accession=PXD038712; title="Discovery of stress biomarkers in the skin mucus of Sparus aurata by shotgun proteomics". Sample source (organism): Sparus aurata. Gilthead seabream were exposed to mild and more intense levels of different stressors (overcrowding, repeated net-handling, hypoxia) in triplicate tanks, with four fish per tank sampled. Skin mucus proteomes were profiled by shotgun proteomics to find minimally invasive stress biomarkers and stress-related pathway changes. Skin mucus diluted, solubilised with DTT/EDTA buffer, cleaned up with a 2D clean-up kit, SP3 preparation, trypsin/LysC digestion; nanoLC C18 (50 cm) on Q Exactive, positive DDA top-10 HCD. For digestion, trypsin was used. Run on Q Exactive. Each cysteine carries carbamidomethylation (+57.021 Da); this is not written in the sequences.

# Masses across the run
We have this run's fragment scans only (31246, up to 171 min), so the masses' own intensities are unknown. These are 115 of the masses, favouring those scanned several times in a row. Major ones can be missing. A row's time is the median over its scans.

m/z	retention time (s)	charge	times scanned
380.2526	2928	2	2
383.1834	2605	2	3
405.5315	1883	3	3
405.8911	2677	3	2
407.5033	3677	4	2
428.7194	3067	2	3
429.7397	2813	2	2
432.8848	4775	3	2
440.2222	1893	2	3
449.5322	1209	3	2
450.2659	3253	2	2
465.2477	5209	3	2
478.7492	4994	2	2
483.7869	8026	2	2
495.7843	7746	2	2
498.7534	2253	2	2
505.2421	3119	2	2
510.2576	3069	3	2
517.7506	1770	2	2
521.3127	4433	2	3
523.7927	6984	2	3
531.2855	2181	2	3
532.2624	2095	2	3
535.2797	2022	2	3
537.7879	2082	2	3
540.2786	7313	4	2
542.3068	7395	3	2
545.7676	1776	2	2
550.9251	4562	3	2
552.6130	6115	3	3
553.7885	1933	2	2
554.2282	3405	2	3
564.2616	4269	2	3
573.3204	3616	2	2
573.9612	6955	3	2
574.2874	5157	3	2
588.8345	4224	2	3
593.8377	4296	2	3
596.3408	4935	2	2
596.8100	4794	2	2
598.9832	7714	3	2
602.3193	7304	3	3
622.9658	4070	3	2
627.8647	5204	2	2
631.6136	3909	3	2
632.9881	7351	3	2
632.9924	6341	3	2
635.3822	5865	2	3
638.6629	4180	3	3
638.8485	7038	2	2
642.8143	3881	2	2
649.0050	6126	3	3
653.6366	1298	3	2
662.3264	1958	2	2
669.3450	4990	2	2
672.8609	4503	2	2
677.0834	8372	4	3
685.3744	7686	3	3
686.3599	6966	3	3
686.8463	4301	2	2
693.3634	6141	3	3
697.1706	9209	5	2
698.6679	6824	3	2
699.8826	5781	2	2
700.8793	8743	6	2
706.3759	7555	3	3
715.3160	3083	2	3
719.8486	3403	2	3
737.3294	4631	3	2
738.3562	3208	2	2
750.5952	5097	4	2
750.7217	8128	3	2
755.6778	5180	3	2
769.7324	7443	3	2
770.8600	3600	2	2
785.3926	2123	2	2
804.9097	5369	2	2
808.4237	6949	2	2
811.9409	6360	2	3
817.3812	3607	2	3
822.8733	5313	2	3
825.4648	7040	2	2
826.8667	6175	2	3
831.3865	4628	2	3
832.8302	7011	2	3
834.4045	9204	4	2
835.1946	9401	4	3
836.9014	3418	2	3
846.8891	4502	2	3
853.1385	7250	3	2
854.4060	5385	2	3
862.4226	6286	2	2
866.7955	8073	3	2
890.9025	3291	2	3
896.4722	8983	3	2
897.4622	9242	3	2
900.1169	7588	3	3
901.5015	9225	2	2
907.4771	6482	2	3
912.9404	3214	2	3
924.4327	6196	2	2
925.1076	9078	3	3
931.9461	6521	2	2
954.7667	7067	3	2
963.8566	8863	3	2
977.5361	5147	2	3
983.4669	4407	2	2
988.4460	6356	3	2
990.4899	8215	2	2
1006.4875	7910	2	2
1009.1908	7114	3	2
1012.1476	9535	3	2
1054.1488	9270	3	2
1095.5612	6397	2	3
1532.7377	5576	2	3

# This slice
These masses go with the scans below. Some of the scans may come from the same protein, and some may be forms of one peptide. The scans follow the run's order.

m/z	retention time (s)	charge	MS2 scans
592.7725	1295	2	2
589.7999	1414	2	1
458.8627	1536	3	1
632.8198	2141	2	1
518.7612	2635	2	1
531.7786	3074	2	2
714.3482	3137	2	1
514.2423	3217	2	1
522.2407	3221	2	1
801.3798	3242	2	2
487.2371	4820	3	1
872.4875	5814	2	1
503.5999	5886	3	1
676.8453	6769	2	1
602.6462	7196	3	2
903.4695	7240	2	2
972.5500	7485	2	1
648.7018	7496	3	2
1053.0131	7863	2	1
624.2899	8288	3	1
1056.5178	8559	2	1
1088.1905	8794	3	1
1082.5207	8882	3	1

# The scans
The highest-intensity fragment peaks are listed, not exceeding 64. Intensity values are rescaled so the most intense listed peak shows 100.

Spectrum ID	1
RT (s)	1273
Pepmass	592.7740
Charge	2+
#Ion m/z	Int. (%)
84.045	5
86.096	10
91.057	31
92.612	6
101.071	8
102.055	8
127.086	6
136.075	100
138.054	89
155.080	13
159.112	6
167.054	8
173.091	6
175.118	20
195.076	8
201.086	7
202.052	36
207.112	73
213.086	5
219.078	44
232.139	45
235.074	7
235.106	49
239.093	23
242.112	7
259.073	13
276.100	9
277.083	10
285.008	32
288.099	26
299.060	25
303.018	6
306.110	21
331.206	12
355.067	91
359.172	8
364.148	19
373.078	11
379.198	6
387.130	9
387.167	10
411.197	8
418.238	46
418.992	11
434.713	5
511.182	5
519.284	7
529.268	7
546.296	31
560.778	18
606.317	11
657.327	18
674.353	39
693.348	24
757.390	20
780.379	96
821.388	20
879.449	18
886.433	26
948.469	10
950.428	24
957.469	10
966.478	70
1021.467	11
Interpretation: YAEM(+15.99)QQSVGR
Confidence: 0.99
What each peak is: 84.045 (Imm-E-18), 101.071 (Imm-Q), 102.055 (Imm-E), 136.075 (Imm-Y), 175.118 (y1), 207.112 (a2), 232.139 (y2), 235.106 (b2), 331.206 (y3), 364.148 (b3), 379.198 (y7-64^2), 411.197 (y7^2), 418.238 (y4), 511.182 (b4), 529.268 (y5-17), 546.296 (y5), 657.327 (y6-17), 674.353 (y6), 757.390 (y7-64), 821.388 (y7), 886.433 (y8-64), 950.428 (y8), 957.469 (y9-64), 1021.467 (y9)

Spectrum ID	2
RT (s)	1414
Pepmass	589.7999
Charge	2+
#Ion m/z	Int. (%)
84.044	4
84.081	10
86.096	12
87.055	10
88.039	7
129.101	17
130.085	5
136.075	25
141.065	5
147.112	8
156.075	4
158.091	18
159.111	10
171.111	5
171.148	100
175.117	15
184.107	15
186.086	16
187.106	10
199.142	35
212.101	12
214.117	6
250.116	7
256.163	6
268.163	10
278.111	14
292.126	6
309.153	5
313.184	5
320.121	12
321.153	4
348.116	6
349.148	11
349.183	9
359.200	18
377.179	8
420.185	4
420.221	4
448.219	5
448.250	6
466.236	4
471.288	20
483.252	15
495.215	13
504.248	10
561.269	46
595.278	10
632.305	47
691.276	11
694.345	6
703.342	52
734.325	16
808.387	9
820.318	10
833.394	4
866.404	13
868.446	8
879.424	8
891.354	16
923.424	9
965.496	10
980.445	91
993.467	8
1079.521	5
Interpretation: VVGGYAAGGSGQR
Confidence: 0.99
What each peak is: 84.044 (Imm-Q-17), 136.075 (Imm-Y), 158.091 (y1-17), 171.148 (a2), 175.117 (y1), 186.086 (int GQ), 199.142 (b2), 214.117 (int VGG), 256.163 (b3), 278.111 (int GGY), 292.126 (int GYA), 313.184 (b4), 349.148 (int GGYA), 377.179 (int VGGY), 504.248 (y5), 561.269 (y6), 632.305 (y7), 703.342 (y8), 866.404 (y9), 923.424 (y10), 980.445 (y11), 1079.521 (y12)
Probable co-eluting peptide: VSVAEGCDPSR/2 at m/z 588.77, with 187.106 (b2), 359.200 (y3), 691.276 (y6), 820.318 (y7), 891.354 (y8)

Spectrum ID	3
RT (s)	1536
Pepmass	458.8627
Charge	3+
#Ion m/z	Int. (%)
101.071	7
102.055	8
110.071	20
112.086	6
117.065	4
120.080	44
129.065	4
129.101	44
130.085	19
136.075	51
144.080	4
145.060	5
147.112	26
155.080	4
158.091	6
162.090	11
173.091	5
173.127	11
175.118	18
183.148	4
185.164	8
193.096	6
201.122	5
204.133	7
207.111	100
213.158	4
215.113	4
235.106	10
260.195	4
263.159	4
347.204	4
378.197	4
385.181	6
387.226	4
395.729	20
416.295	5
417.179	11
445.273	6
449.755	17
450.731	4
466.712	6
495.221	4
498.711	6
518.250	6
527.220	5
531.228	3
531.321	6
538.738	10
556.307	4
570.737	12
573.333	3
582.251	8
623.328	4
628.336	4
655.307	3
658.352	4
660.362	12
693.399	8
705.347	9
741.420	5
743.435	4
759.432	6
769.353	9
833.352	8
Interpretation: SFSGYGGHGM(+15.99)SSGK
Confidence: 0.99
What each peak is: 110.071 (Imm-H), 117.065 (int SG-28), 120.080 (Imm-F), 129.101 (y1-18), 130.085 (y1-17), 136.075 (Imm-Y), 145.060 (int SG), 147.112 (y1), 204.133 (y2), 207.111 (a2), 235.106 (b2), 378.197 (y4), 385.181 (y9-64^2), 417.179 (y9^2), 466.712 (y10-64^2), 495.221 (y11-64^2), 498.711 (y10^2), 518.250 (y6-64), 527.220 (y11^2), 538.738 (y12-64^2), 570.737 (y12^2), 582.251 (y6), 655.307 (y7-64), 769.353 (y9-64), 833.352 (y9)

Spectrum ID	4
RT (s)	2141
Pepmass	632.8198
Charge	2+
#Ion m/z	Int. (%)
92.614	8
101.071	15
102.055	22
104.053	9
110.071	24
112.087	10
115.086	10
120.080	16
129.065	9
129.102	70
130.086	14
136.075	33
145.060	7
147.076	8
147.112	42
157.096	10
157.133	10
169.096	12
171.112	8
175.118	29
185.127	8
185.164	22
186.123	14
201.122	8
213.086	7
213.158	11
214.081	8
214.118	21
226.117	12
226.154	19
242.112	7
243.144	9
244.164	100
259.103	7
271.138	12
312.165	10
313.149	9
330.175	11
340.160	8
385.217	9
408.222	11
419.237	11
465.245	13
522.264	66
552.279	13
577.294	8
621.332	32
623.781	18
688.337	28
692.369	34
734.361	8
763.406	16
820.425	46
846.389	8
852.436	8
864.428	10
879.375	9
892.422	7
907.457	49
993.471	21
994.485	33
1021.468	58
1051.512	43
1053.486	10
Interpretation: GGVGSSGAAVGGGGFK
Confidence: 0.99
What each peak is: 120.080 (Imm-F), 129.102 (y1-18), 130.086 (y1-17), 147.112 (y1), 186.123 (a3), 214.118 (b3), 243.144 (a4), 271.138 (b4), 340.160 (b5-18), 408.222 (y4), 465.245 (y5), 522.264 (y6), 621.332 (y7), 692.369 (y8), 763.406 (y9), 820.425 (y10), 907.457 (y11), 994.485 (y12), 1051.512 (y13)

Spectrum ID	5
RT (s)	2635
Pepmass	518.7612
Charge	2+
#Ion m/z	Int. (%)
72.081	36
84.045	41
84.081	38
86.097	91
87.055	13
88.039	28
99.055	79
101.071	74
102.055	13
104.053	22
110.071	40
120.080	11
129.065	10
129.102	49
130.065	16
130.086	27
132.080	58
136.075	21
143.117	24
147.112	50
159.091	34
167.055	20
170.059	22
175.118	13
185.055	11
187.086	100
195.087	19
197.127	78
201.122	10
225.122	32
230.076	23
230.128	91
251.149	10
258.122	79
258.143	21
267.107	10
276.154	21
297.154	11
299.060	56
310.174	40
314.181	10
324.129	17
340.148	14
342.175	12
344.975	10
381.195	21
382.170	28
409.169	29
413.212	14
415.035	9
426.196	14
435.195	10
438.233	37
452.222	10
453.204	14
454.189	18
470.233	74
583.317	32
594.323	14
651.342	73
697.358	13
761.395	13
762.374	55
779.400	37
Interpretation: (-17.03)-QLDNLGHEK
Confidence: 0.90
What each peak is: 84.045 (a1), 84.081 (Imm-K-17), 86.097 (Imm-L/I), 87.055 (Imm-N), 88.039 (Imm-D), 101.071 (Imm-Q), 102.055 (Imm-E), 110.071 (Imm-H), 129.102 (y1-18), 130.086 (y1-17), 147.112 (y1), 197.127 (a2), 225.122 (b2), 258.143 (y2-18), 276.154 (y2), 324.129 (int GHE), 340.148 (b3), 413.212 (y3), 426.196 (a4), 452.222 (y4-18), 453.204 (y4-17), 454.189 (b4), 470.233 (y4), 583.317 (y5), 697.358 (y6)
Probable co-eluting peptide: AWQGGVGAYK/2 at m/z 518.76, with 258.122 (b2), 310.174 (y2), 438.233 (y4), 594.323 (y6), 651.342 (y7), 779.400 (y8)

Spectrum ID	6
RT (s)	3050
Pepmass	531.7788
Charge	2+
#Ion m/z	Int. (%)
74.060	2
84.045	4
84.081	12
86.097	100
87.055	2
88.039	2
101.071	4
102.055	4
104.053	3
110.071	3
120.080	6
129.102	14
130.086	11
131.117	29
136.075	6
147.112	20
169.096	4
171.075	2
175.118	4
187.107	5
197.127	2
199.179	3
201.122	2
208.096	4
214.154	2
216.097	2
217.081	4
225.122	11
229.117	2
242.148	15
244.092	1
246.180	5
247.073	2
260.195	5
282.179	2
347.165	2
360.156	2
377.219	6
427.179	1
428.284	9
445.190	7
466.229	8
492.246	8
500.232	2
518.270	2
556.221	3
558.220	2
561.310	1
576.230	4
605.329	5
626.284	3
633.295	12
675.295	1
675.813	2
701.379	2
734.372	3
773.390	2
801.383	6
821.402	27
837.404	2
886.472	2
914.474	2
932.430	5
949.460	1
Interpretation: LQSEIDMVK
Confidence: 0.99
What each peak is: 84.045 (Imm-E-18), 84.081 (Imm-K-17), 86.097 (Imm-L/I), 88.039 (Imm-D), 101.071 (Imm-Q), 102.055 (Imm-E), 104.053 (Imm-M), 129.102 (y1-18), 130.086 (y1-17), 147.112 (y1), 201.122 (int ID-28), 214.154 (a2), 216.097 (int QS), 217.081 (int SE), 225.122 (b2-17), 229.117 (int ID), 242.148 (b2), 246.180 (y2), 247.073 (int DM), 360.156 (int IDM), 377.219 (y3), 445.190 (int SEID), 466.229 (y8-18^2), 492.246 (y4), 605.329 (y5), 734.372 (y6), 821.402 (y7), 932.430 (y8-17), 949.460 (y8)

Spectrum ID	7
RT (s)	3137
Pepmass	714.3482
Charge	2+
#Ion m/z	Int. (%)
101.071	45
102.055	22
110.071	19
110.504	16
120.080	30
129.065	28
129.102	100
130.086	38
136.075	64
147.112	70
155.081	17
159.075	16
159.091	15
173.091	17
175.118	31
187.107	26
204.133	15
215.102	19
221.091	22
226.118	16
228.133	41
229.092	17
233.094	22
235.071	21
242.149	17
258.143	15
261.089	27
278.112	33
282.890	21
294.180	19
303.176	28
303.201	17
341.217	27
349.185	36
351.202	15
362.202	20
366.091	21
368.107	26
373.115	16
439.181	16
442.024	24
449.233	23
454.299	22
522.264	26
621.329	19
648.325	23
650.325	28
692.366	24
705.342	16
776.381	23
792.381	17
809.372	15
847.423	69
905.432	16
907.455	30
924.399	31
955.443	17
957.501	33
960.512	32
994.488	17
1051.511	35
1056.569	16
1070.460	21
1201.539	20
Relative to scan 4, the neutral mass is about 163.06 Da heavier. The peaks in common include scan 4's y1, y6, y7, y8, y11, y12 and y13.
Interpretation: YGGVGSSGAAVGGGGFK
Confidence: 0.99
What each peak is: 120.080 (Imm-F), 129.102 (y1-18), 130.086 (y1-17), 136.075 (Imm-Y), 147.112 (y1), 221.091 (b2), 228.133 (int AVG), 229.092 (int GGGG), 242.149 (int AAV), 278.112 (b3), 294.180 (y2), 351.202 (y3), 522.264 (y6), 621.329 (y7), 692.366 (y8), 705.342 (prec-18^2), 907.455 (y11), 994.488 (y12), 1051.511 (y13)

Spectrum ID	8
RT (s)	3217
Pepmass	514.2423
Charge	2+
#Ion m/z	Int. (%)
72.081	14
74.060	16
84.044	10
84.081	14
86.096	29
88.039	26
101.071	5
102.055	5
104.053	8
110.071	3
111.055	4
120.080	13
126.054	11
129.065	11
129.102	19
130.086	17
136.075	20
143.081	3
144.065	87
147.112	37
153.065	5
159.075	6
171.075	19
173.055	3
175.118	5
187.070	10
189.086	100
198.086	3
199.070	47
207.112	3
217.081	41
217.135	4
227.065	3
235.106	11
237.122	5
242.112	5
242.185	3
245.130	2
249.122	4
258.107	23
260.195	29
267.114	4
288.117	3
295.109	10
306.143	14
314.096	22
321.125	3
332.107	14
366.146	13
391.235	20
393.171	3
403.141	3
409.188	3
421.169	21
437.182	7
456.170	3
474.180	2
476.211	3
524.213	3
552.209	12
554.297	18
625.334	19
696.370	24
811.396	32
Interpretation: DTDAAYMIK
Confidence: 0.99
What each peak is: 74.060 (Imm-T), 84.081 (Imm-K-17), 86.096 (Imm-L/I), 88.039 (a1), 104.053 (Imm-M), 129.102 (y1-18), 130.086 (y1-17), 136.075 (Imm-Y), 143.081 (int AA), 147.112 (y1), 159.075 (int DA-28), 187.070 (int DA), 189.086 (a2), 199.070 (b2-18), 207.112 (int AY-28), 217.081 (b2), 217.135 (int MI-28), 235.106 (int AY), 242.185 (y2-18), 245.130 (int MI), 258.107 (int DAA), 260.195 (y2), 267.114 (int YM-28), 288.117 (int TDA), 295.109 (int YM), 306.143 (int AAY), 314.096 (b3-18), 332.107 (b3), 366.146 (int AYM), 391.235 (y3), 403.141 (b4), 421.169 (int DAAY), 437.182 (int AAYM), 456.170 (b5-18), 474.180 (b5), 554.297 (y4), 625.334 (y5), 696.370 (y6), 811.396 (y7)

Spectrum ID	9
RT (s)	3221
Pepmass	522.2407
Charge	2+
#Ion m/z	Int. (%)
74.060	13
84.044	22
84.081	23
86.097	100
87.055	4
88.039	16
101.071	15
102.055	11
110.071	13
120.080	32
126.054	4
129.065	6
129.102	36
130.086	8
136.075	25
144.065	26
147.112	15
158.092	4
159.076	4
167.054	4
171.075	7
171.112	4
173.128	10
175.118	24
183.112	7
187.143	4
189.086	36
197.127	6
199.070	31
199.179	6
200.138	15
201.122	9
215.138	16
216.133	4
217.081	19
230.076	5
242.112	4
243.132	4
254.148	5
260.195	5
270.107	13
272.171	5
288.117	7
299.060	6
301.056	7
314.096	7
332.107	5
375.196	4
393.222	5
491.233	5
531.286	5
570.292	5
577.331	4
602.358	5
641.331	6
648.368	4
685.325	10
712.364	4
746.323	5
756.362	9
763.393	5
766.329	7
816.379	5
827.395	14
Relative to scan 8, this peptide measures about 16.00 Da heavier. Shared peaks include scan 8's b2, b3, y1 and y2. Shifted by that mass: scan 8's y4 to 570.292, y5 to 641.331, y6 to 712.364, y7 to 827.395.
Interpretation: DTDAAYM(+15.99)IK
Confidence: 0.99
What each peak is: 74.060 (Imm-T), 84.081 (Imm-K-17), 86.097 (Imm-L/I), 88.039 (a1), 129.102 (y1-18), 130.086 (y1-17), 136.075 (Imm-Y), 147.112 (y1), 189.086 (a2), 199.070 (b2-18), 217.081 (b2), 260.195 (y2), 270.107 (int TDA-18), 288.117 (int TDA), 314.096 (b3-18), 332.107 (b3), 570.292 (y4), 577.331 (y5-64), 641.331 (y5), 648.368 (y6-64), 712.364 (y6), 763.393 (y7-64), 827.395 (y7)

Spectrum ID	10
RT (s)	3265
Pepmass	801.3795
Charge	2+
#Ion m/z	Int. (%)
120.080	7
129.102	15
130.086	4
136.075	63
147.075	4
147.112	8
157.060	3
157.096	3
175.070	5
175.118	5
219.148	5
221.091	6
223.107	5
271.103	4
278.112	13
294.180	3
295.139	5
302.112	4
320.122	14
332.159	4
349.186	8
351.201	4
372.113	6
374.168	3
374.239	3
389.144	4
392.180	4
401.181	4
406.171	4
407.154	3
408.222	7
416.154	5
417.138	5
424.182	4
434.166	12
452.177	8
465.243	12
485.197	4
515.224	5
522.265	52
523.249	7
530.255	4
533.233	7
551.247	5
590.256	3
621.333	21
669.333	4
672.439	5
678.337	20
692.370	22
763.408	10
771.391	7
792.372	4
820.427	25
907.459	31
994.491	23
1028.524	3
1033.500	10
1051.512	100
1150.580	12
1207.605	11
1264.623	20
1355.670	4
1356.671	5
Compared with scan 7, the neutral mass is about 174.06 Da heavier. Recurring here: that scan's y2, y3, y6, y7, y8, y11, y12 and y13. Shifted by that mass: scan 7's b3 to 452.177 (b5 here).
Interpretation: SSYGGVGSSGAAVGGGGFK
Confidence: 0.99
What each peak is: 120.080 (Imm-F), 129.102 (y1-18), 130.086 (y1-17), 136.075 (Imm-Y), 147.075 (a2), 147.112 (y1), 157.060 (b2-18), 157.096 (int GV), 175.070 (b2), 221.091 (int YG), 278.112 (int YGG), 294.180 (y2), 320.122 (b3-18), 351.201 (y3), 408.222 (y4), 424.182 (a5), 434.166 (b5-18), 452.177 (b5), 465.243 (y5), 522.265 (y6), 523.249 (a6), 533.233 (b6-18), 551.247 (b6), 590.256 (b7-18), 621.333 (y7), 692.370 (y8), 763.408 (y9), 792.372 (prec-18^2), 820.427 (y10), 907.459 (y11), 994.491 (y12), 1033.500 (y13-18), 1051.512 (y13), 1150.580 (y14), 1207.605 (y15), 1264.623 (y16)

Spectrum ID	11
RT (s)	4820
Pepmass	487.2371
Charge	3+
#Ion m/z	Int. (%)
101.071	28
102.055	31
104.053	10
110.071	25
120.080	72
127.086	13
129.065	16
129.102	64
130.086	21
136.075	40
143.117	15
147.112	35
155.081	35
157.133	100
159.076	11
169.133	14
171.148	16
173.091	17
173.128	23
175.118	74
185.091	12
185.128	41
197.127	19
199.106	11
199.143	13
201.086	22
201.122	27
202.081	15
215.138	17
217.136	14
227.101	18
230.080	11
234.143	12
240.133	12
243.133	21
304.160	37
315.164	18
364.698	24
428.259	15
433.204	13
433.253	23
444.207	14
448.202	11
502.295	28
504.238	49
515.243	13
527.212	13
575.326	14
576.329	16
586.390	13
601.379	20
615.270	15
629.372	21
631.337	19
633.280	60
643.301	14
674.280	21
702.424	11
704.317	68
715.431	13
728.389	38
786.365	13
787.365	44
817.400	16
Interpretation: NSLEAQIAEAEER
Confidence: 0.99
What each peak is: 101.071 (Imm-Q), 102.055 (Imm-E), 175.118 (y1), 202.081 (b2), 304.160 (y2), 315.164 (b3), 433.204 (y3), 444.207 (b4), 504.238 (y4), 515.243 (b5), 615.270 (y5-18), 633.280 (y5), 643.301 (b6), 704.317 (y6), 817.400 (y7)

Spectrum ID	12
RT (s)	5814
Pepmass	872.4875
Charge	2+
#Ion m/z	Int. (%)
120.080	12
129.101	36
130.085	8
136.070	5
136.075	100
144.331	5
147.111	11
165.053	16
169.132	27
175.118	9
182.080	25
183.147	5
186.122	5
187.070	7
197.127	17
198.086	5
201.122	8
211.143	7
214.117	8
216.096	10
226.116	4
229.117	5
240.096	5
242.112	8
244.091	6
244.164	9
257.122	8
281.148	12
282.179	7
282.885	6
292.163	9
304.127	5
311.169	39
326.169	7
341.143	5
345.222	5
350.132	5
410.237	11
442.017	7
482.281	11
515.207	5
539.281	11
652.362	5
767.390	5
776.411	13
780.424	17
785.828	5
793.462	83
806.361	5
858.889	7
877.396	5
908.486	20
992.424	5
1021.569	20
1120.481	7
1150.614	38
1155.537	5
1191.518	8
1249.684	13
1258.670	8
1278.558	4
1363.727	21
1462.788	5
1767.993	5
Interpretation: LAPVNVEIDPTIHGIR
Confidence: 0.99
What each peak is: 175.118 (y1), 282.179 (b3), 311.169 (int PVN), 326.169 (int IDP), 345.222 (y3), 410.237 (int PVNV), 482.281 (y4), 539.281 (int PVNVE), 652.362 (int PVNVEI), 780.424 (y14^2), 793.462 (y7), 908.486 (y8), 1021.569 (y9), 1150.614 (y10), 1249.684 (y11), 1363.727 (y12), 1462.788 (y13)

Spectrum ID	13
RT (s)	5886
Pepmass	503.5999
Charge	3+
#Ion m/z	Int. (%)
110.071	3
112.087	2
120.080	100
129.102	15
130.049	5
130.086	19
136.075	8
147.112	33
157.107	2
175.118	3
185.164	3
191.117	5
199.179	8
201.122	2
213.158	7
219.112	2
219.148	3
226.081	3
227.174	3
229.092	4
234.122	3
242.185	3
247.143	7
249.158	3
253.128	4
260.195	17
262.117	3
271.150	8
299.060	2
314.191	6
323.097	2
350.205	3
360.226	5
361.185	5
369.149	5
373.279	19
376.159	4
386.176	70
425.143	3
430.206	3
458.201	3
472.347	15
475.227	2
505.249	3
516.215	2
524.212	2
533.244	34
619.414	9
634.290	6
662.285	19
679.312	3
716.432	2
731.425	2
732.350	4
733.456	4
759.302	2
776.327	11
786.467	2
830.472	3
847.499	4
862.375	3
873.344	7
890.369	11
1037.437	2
Interpretation: RNDFENNFVLIK
Confidence: 0.99
What each peak is: 112.087 (Imm-R-17), 120.080 (Imm-F), 129.102 (y1-18), 130.086 (y1-17), 147.112 (y1), 185.164 (int VL-28), 199.179 (int LI-28), 213.158 (int VL), 219.148 (int FV-28), 227.174 (int LI), 229.092 (int NN), 234.122 (int NF-28), 242.185 (y2-18), 247.143 (int FV), 260.195 (y2), 262.117 (int NF), 271.150 (b2), 360.226 (int FVL), 361.185 (int NFV), 369.149 (b3-17), 373.279 (y3), 376.159 (int NNF), 386.176 (b3), 472.347 (y4), 475.227 (int NNFV), 505.249 (a4), 516.215 (b4-17), 533.244 (b4), 619.414 (y5), 634.290 (a5), 662.285 (b5), 716.432 (y6-17), 733.456 (y6), 759.302 (b6-17), 776.327 (b6), 830.472 (y7-17), 847.499 (y7), 862.375 (a7), 873.344 (b7-17), 890.369 (b7), 1037.437 (b8)

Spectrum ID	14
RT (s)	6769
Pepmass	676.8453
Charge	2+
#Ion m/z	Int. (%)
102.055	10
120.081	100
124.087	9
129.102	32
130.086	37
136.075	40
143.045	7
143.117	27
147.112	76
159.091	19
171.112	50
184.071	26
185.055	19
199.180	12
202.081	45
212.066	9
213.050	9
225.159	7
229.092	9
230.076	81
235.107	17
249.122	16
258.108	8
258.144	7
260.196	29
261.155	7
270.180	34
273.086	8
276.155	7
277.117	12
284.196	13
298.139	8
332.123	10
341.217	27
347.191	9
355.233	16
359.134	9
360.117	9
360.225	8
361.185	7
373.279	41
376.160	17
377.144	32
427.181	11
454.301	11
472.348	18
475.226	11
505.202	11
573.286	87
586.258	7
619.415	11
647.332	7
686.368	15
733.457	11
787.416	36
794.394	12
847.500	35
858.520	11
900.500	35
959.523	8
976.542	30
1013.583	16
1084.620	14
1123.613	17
Compared with scan 13, the neutral mass is about 156.10 Da lighter. The peaks in common include scan 13's y1, y2, y3, y4, y5, y6 and y7. Shifted by that mass: that scan's b3 to 230.076 (b2 here), b4 to 377.144 (b3 here).
Interpretation: NDFENNFVLIK
Confidence: 0.99
What each peak is: 102.055 (Imm-E), 120.081 (Imm-F), 129.102 (y1-18), 130.086 (y1-17), 147.112 (y1), 202.081 (a2), 212.066 (b2-18), 213.050 (b2-17), 229.092 (int NN), 230.076 (b2), 249.122 (int FE-28), 260.196 (y2), 277.117 (int FE), 359.134 (b3-18), 360.117 (b3-17), 360.225 (int FVL), 361.185 (int NFV), 373.279 (y3), 376.160 (int NNF), 377.144 (b3), 472.348 (y4), 475.226 (int NNFV), 505.202 (int FENN), 619.415 (y5), 733.457 (y6), 847.500 (y7), 959.523 (y8-17), 976.542 (y8), 1123.613 (y9)
Probable co-eluting peptide: AVVALLTIPEAEK/2 at m/z 677.40, with 171.112 (b2), 270.180 (b3), 276.155 (y2), 341.217 (b4), 347.191 (y3), 454.301 (b5), 573.286 (y5), 686.368 (y6), 787.416 (y7), 900.500 (y8), 1013.583 (y9), 1084.620 (y10)

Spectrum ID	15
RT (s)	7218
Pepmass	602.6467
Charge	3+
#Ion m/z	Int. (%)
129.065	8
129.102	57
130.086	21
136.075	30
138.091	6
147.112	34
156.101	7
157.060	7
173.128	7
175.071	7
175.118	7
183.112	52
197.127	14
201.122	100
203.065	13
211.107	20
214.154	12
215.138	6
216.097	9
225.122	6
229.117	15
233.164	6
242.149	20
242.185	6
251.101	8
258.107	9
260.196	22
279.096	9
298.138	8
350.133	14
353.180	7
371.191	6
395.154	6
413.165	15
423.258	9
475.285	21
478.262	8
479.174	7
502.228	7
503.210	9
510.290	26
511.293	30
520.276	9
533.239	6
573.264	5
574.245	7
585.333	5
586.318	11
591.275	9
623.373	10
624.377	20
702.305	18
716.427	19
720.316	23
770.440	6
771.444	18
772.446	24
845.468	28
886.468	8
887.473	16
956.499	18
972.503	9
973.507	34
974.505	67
Interpretation: QIYDAEIQELQSQIK
Confidence: 0.99
What each peak is: 129.102 (y1-18), 130.086 (y1-17), 136.075 (Imm-Y), 147.112 (y1), 214.154 (a2), 225.122 (b2-17), 242.149 (b2), 242.185 (y2-18), 260.196 (y2), 350.133 (int YDA), 353.180 (int EIQ-18), 371.191 (int EIQ), 475.285 (y4), 478.262 (y8-18^2), 479.174 (int YDAE), 502.228 (b4-18), 503.210 (b4-17), 573.264 (b5-18), 574.245 (b5-17), 585.333 (y5-18), 586.318 (y5-17), 591.275 (b5), 702.305 (b6-18), 716.427 (y6), 720.316 (b6), 845.468 (y7), 956.499 (y8-17)

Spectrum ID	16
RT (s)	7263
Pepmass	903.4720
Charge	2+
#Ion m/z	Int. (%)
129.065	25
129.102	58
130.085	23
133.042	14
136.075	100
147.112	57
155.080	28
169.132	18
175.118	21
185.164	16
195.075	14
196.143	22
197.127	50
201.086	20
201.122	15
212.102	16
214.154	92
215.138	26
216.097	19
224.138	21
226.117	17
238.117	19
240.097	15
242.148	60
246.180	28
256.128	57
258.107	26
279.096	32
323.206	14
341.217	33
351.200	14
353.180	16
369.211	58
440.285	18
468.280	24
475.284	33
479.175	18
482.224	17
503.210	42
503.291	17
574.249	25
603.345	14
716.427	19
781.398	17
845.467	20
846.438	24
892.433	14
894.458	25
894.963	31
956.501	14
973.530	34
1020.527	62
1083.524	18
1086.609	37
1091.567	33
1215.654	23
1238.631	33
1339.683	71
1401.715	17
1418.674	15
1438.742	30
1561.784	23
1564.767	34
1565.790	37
Same neutral mass as scan 15, in a different charge state. Recurring here: scan 15's b2, y1, y4, y6 and y7.
Interpretation: QIYDAEIQELQSQIK
Confidence: 0.99
What each peak is: 129.102 (y1-18), 130.085 (y1-17), 136.075 (Imm-Y), 147.112 (y1), 214.154 (a2), 224.138 (b2-18), 242.148 (b2), 475.284 (y4), 479.175 (int YDAE), 503.210 (b4-17), 574.249 (b5-17), 603.345 (y5), 716.427 (y6), 845.467 (y7), 894.458 (prec-18^2), 894.963 (prec-18^2 13C), 956.501 (y8-17), 973.530 (y8), 1086.609 (y9), 1215.654 (y10), 1401.715 (y12), 1418.674 (b12), 1564.767 (y13)

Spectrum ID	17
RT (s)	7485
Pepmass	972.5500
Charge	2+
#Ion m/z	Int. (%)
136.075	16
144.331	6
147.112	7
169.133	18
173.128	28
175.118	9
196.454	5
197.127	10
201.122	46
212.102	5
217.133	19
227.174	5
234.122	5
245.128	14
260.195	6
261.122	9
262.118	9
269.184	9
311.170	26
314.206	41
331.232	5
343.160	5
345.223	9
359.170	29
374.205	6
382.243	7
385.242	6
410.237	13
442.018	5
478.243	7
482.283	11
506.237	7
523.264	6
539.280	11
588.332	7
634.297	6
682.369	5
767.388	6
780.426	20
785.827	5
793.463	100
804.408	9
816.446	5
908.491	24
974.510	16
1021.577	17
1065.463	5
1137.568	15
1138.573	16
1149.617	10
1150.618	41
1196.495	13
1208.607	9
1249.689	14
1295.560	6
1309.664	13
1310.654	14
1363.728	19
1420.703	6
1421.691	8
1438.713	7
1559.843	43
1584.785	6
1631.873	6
Against scan 12, this peptide measures about 200.12 Da heavier. The peaks in common include scan 12's y4, y7, y8, y9, y10, y11, y12 and y14^2.
Interpretation: SLLAPVNVEIDPTIHGIR
Confidence: 0.99
What each peak is: 169.133 (int PV-28), 173.128 (a2), 175.118 (y1), 197.127 (int PV), 201.122 (b2), 227.174 (int LL), 311.170 (int PVN), 314.206 (b3), 343.160 (int NVE), 345.223 (y3), 385.242 (b4), 410.237 (int PVNV), 482.283 (y4), 539.280 (int PVNVE), 682.369 (y12^2), 780.426 (y14^2), 793.463 (y7), 908.491 (y8), 1021.577 (y9), 1150.618 (y10), 1249.689 (y11), 1363.728 (y12), 1559.843 (y14)

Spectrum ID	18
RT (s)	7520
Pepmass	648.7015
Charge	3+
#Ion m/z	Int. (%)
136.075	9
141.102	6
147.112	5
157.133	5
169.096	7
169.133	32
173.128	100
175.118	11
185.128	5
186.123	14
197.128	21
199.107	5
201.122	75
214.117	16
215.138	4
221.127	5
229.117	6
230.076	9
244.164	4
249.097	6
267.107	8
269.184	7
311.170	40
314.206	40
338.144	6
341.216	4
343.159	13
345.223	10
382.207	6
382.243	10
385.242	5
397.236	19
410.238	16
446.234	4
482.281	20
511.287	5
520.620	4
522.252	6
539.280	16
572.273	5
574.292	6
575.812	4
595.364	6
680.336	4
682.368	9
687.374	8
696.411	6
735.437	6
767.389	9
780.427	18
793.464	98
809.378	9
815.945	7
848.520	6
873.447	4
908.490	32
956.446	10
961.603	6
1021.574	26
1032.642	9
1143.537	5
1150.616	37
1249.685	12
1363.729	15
Same neutral mass as scan 17, in a different charge state. Shared peaks include scan 17's y7, y8, y9, y10, y11, y12, y12^2 and y14^2.
Interpretation: SLLAPVNVEIDPTIHGIR
Confidence: 0.99
What each peak is: 141.102 (int AP-28), 157.133 (int LA-28), 169.096 (int AP), 169.133 (int PV-28), 173.128 (a2), 175.118 (y1), 185.128 (int LA), 186.123 (int VN-28), 197.128 (int PV), 199.107 (int PT), 201.122 (b2), 214.117 (int VN), 215.138 (int TI), 229.117 (int VE), 311.170 (int PVN), 314.206 (b3), 343.159 (int NVE), 345.223 (y3), 382.207 (int APVN), 385.242 (b4), 397.236 (y7^2), 410.238 (int PVNV), 446.234 (y8-17^2), 482.281 (y4), 511.287 (y9^2), 539.280 (int PVNVE), 575.812 (y10^2), 595.364 (y5), 682.368 (y12^2), 696.411 (y6), 780.427 (y14^2), 793.464 (y7), 815.945 (y15^2), 908.490 (y8), 1021.574 (y9), 1150.616 (y10), 1249.685 (y11), 1363.729 (y12)

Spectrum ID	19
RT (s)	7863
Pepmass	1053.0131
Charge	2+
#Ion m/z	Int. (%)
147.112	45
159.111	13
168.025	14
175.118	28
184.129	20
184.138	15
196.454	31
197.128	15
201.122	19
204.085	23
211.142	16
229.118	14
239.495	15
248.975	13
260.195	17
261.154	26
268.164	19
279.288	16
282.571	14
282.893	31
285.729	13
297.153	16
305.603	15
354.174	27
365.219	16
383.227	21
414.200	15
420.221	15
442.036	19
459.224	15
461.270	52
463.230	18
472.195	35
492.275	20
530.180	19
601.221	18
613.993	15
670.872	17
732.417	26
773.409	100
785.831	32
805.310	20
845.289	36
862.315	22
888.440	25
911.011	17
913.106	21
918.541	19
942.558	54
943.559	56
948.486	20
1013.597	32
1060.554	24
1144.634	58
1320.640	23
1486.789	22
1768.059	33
Interpretation: GGMGGGMANEVMAPITAVTVNK
Confidence: 0.90
What each peak is: 147.112 (y1), 261.154 (y2), 383.227 (int APIT), 414.200 (int ANEV), 461.270 (y4), 530.180 (b7-18), 601.221 (b8-18), 732.417 (y7), 845.289 (b10-17), 862.315 (b10), 942.558 (y9), 943.559 (y9 13C), 1013.597 (y10), 1144.634 (y11), 1486.789 (y14)

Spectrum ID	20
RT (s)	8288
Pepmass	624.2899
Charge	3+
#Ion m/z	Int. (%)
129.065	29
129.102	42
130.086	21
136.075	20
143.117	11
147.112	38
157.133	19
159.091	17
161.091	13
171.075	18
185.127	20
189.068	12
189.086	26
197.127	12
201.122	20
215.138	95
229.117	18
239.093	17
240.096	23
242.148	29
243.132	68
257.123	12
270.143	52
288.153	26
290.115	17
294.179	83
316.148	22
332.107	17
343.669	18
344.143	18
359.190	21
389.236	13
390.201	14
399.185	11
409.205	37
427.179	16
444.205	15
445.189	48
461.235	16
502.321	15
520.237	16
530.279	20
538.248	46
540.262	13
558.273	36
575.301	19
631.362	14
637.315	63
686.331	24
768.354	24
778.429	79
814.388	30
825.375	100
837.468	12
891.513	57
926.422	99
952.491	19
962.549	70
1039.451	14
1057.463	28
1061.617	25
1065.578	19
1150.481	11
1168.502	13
Interpretation: LESDLQQMTGMVEDFK
Confidence: 0.99
What each peak is: 129.102 (y1-18), 130.086 (y1-17), 147.112 (y1), 189.068 (int GM), 201.122 (int DL-28), 215.138 (a2), 229.117 (int DL), 242.148 (int LQ), 243.132 (b2), 257.123 (int QQ), 290.115 (int MTG), 294.179 (y2), 316.148 (int SDL), 332.107 (int ESD), 344.143 (int VED), 409.205 (y3), 427.179 (b4-18), 444.205 (int SDLQ), 445.189 (b4), 520.237 (y4-18), 530.279 (a5), 538.248 (y4), 540.262 (b5-18), 558.273 (b5), 637.315 (y5), 686.331 (b6), 768.354 (y6), 814.388 (b7), 825.375 (y7), 926.422 (y8), 1039.451 (y9-18), 1057.463 (y9), 1168.502 (y10-17)

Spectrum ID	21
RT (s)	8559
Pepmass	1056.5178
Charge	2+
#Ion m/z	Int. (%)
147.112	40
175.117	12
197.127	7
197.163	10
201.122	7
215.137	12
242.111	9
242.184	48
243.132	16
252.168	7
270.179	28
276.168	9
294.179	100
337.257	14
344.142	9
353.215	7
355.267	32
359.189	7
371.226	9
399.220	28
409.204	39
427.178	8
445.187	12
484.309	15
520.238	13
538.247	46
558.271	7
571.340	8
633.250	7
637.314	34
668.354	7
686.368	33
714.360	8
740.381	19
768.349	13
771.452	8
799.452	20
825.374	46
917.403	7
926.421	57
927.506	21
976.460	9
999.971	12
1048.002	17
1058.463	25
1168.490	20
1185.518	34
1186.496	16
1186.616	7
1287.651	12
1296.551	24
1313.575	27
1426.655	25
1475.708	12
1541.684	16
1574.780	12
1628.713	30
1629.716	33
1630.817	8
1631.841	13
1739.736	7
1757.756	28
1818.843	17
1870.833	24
Relative to scan 20, the neutral mass is about 241.17 Da heavier. The peaks in common include that scan's y1, y2, y3, y4, y5, y6, y7 and y8. Shifted by that mass: scan 20's b2 to 484.309 (b4 here), b4 to 686.368 (b6 here), b5 to 799.452 (b7 here), b6 to 927.506 (b8 here).
Interpretation: LKLESDLQQMTGMVEDFK
Confidence: 0.99
What each peak is: 147.112 (y1), 215.137 (int LE-28), 242.184 (b2), 243.132 (int LE), 276.168 (y2-18), 294.179 (y2), 337.257 (b3-18), 344.142 (int VED), 353.215 (int KLE-18), 355.267 (b3), 371.226 (int KLE), 409.204 (y3), 445.187 (int LESD), 484.309 (b4), 520.238 (y4-18), 538.247 (y4), 571.340 (b5), 637.314 (y5), 668.354 (b6-18), 686.368 (b6), 768.349 (y6), 771.452 (a7), 799.452 (b7), 825.374 (y7), 926.421 (y8), 927.506 (b8), 999.971 (y17^2), 1048.002 (prec-17^2), 1168.490 (y10-17), 1185.518 (y10), 1287.651 (b11), 1296.551 (y11-17), 1313.575 (y11), 1426.655 (y12), 1475.708 (b13), 1541.684 (y13), 1574.780 (b14), 1628.713 (y14), 1629.716 (y14 13C), 1739.736 (y15-18), 1757.756 (y15), 1818.843 (b16), 1870.833 (y16)

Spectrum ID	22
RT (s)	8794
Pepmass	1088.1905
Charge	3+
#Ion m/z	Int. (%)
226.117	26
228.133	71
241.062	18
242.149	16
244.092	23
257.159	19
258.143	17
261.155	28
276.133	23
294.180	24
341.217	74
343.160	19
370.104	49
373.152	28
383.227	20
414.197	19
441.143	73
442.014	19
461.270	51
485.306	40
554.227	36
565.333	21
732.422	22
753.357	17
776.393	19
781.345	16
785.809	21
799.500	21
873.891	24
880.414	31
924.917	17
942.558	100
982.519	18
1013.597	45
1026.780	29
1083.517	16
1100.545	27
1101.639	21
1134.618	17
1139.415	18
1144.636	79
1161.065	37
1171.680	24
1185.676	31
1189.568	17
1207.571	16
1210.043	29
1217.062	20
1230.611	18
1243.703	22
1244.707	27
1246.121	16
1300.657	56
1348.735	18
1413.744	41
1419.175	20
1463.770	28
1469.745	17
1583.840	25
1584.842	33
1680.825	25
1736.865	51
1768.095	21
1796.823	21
Interpretation: AGGVEFGYVGFGGGMGGGM(+15.99)ANEVMAPITAVTVNK picked at isotope +1
Confidence: 0.45
Could also be: AGGVEFGYVGFGGGM(+15.99)GGGMANEVMAPITAVTVNK picked at isotope +1, 0.40
What each peak is, assuming the first: 261.155 (y2), 343.160 (int NEV), 383.227 (int APIT), 414.197 (b5), 461.270 (y4), 732.422 (y7), 753.357 (a8), 781.345 (b8), 880.414 (b9), 942.558 (y9), 1013.597 (y10), 1144.636 (y11), 1243.703 (y12), 1244.707 (y12 13C)

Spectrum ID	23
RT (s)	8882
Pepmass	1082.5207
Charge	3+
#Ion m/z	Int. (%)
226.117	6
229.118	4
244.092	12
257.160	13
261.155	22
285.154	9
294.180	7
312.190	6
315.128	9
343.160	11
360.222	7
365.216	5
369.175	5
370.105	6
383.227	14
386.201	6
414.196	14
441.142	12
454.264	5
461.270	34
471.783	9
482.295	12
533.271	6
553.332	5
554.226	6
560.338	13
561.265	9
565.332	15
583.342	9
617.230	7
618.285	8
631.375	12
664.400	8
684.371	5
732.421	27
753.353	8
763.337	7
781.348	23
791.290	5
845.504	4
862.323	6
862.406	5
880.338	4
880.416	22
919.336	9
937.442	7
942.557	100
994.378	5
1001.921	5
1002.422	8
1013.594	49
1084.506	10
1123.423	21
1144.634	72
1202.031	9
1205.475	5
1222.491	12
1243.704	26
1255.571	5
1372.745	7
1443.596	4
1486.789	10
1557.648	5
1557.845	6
Against scan 19, this peptide measures about 1140.53 Da heavier. Recurring here: scan 19's y2, y4, y7, y9, y10, y11 and y14.
Interpretation: AGGVEFGYVGFGGGMGGGMANEVMAPITAVTVNK
Confidence: 0.99
What each peak is: 229.118 (int VE), 244.092 (int NE), 257.160 (a4), 261.155 (y2), 285.154 (b4), 294.180 (int PIT-18), 312.190 (int PIT), 315.128 (int ANE), 343.160 (int NEV), 360.222 (y3), 383.227 (int APIT), 386.201 (a5), 414.196 (b5), 461.270 (y4), 471.783 (y9^2), 482.295 (int PITAV), 533.271 (a6), 560.338 (y5), 561.265 (b6), 583.342 (int PITAVT), 618.285 (b7), 631.375 (y6), 732.421 (y7), 753.353 (a8), 763.337 (b8-18), 781.348 (b8), 845.504 (y8), 862.406 (b9-18), 880.416 (b9), 937.442 (b10), 942.557 (y9), 1013.594 (y10), 1084.506 (b11), 1144.634 (y11), 1243.704 (y12), 1255.571 (b14), 1372.745 (y13), 1486.789 (y14)

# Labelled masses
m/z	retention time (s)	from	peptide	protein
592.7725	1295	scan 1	YAEM(+15.99)QQSVGR	Keratin, type II cytoskeletal 8-like (A0A671XHD7) (or a close relative)
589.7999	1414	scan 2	VVGGYAAGGSGQR	Keratin, type II cytoskeletal 8-like (A0A671XHD7) (or a close relative)
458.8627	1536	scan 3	SFSGYGGHGM(+15.99)SSGK	Keratin, type II cytoskeletal 8-like (A0A671XHD7) (or a close relative)
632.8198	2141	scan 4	GGVGSSGAAVGGGGFK	Keratin, type II cytoskeletal 8-like (A0A671XHD7) (or a close relative)
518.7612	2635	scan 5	(-17.03)-QLDNLGHEK	Keratin, type II cytoskeletal 8-like (A0A671XHD7) (or a close relative)
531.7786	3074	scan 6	LQSEIDMVK	Keratin, type II cytoskeletal 8-like (A0A671XHD7) (or a close relative)
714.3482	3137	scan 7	YGGVGSSGAAVGGGGFK	Keratin, type II cytoskeletal 8-like (A0A671XHD7) (or a close relative)
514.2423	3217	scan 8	DTDAAYMIK	Keratin, type II cytoskeletal 8-like (A0A671XHD7) (or a close relative)
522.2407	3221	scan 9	DTDAAYM(+15.99)IK	Keratin, type II cytoskeletal 8-like (A0A671XHD7) (or a close relative)
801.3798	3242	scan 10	SSYGGVGSSGAAVGGGGFK	Keratin, type II cytoskeletal 8-like (A0A671XHD7) (or a close relative)
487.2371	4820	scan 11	NSLEAQIAEAEER	Keratin, type II cytoskeletal 8-like (A0A671XHD7) (or a close relative)
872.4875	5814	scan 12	LAPVNVEIDPTIHGIR	Keratin, type II cytoskeletal 8-like (A0A671XHD7) (or a close relative)
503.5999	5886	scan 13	RNDFENNFVLIK	Keratin, type II cytoskeletal 8-like (A0A671XHD7) (or a close relative)
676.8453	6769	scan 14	NDFENNFVLIK	Keratin, type II cytoskeletal 8-like (A0A671XHD7) (or a close relative)
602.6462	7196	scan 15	QIYDAEIQELQSQIK	Keratin, type II cytoskeletal 8-like (A0A671XHD7) (or a close relative)
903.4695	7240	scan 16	QIYDAEIQELQSQIK	Keratin, type II cytoskeletal 8-like (A0A671XHD7) (or a close relative)
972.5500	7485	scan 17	SLLAPVNVEIDPTIHGIR	Keratin, type II cytoskeletal 8-like (A0A671XHD7) (or a close relative)
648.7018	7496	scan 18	SLLAPVNVEIDPTIHGIR	Keratin, type II cytoskeletal 8-like (A0A671XHD7) (or a close relative)
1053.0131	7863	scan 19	GGMGGGMANEVMAPITAVTVNK	Keratin, type II cytoskeletal 8-like (A0A671XHD7) (or a close relative)
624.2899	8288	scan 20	LESDLQQMTGMVEDFK	Keratin, type II cytoskeletal 8-like (A0A671XHD7) (or a close relative)
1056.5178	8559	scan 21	LKLESDLQQMTGMVEDFK	Keratin, type II cytoskeletal 8-like (A0A671XHD7) (or a close relative)
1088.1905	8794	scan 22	AGGVEFGYVGFGGGMGGGM(+15.99)ANEVMAPITAVTVNK picked at isotope +1 (site uncertain)	Keratin, type II cytoskeletal 8-like (A0A671XHD7) (or a close relative)
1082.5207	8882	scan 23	AGGVEFGYVGFGGGMGGGMANEVMAPITAVTVNK	Keratin, type II cytoskeletal 8-like (A0A671XHD7) (or a close relative)

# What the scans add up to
- Scans 1, 2, 3, 4, 5, 6, 7, 8, 9, 10, 11, 12, 13, 14, 15, 16, 17, 18, 19, 20, 21, 22 and 23: 19 peptides of Keratin, type II cytoskeletal 8-like (LOC115583920, A0A671XHD7). These scans cover residues 54-67, 74-157, 219-245, 255-266, 268-276, 295-309, 355-364, 386-394 and 398-410 of its 613 residues.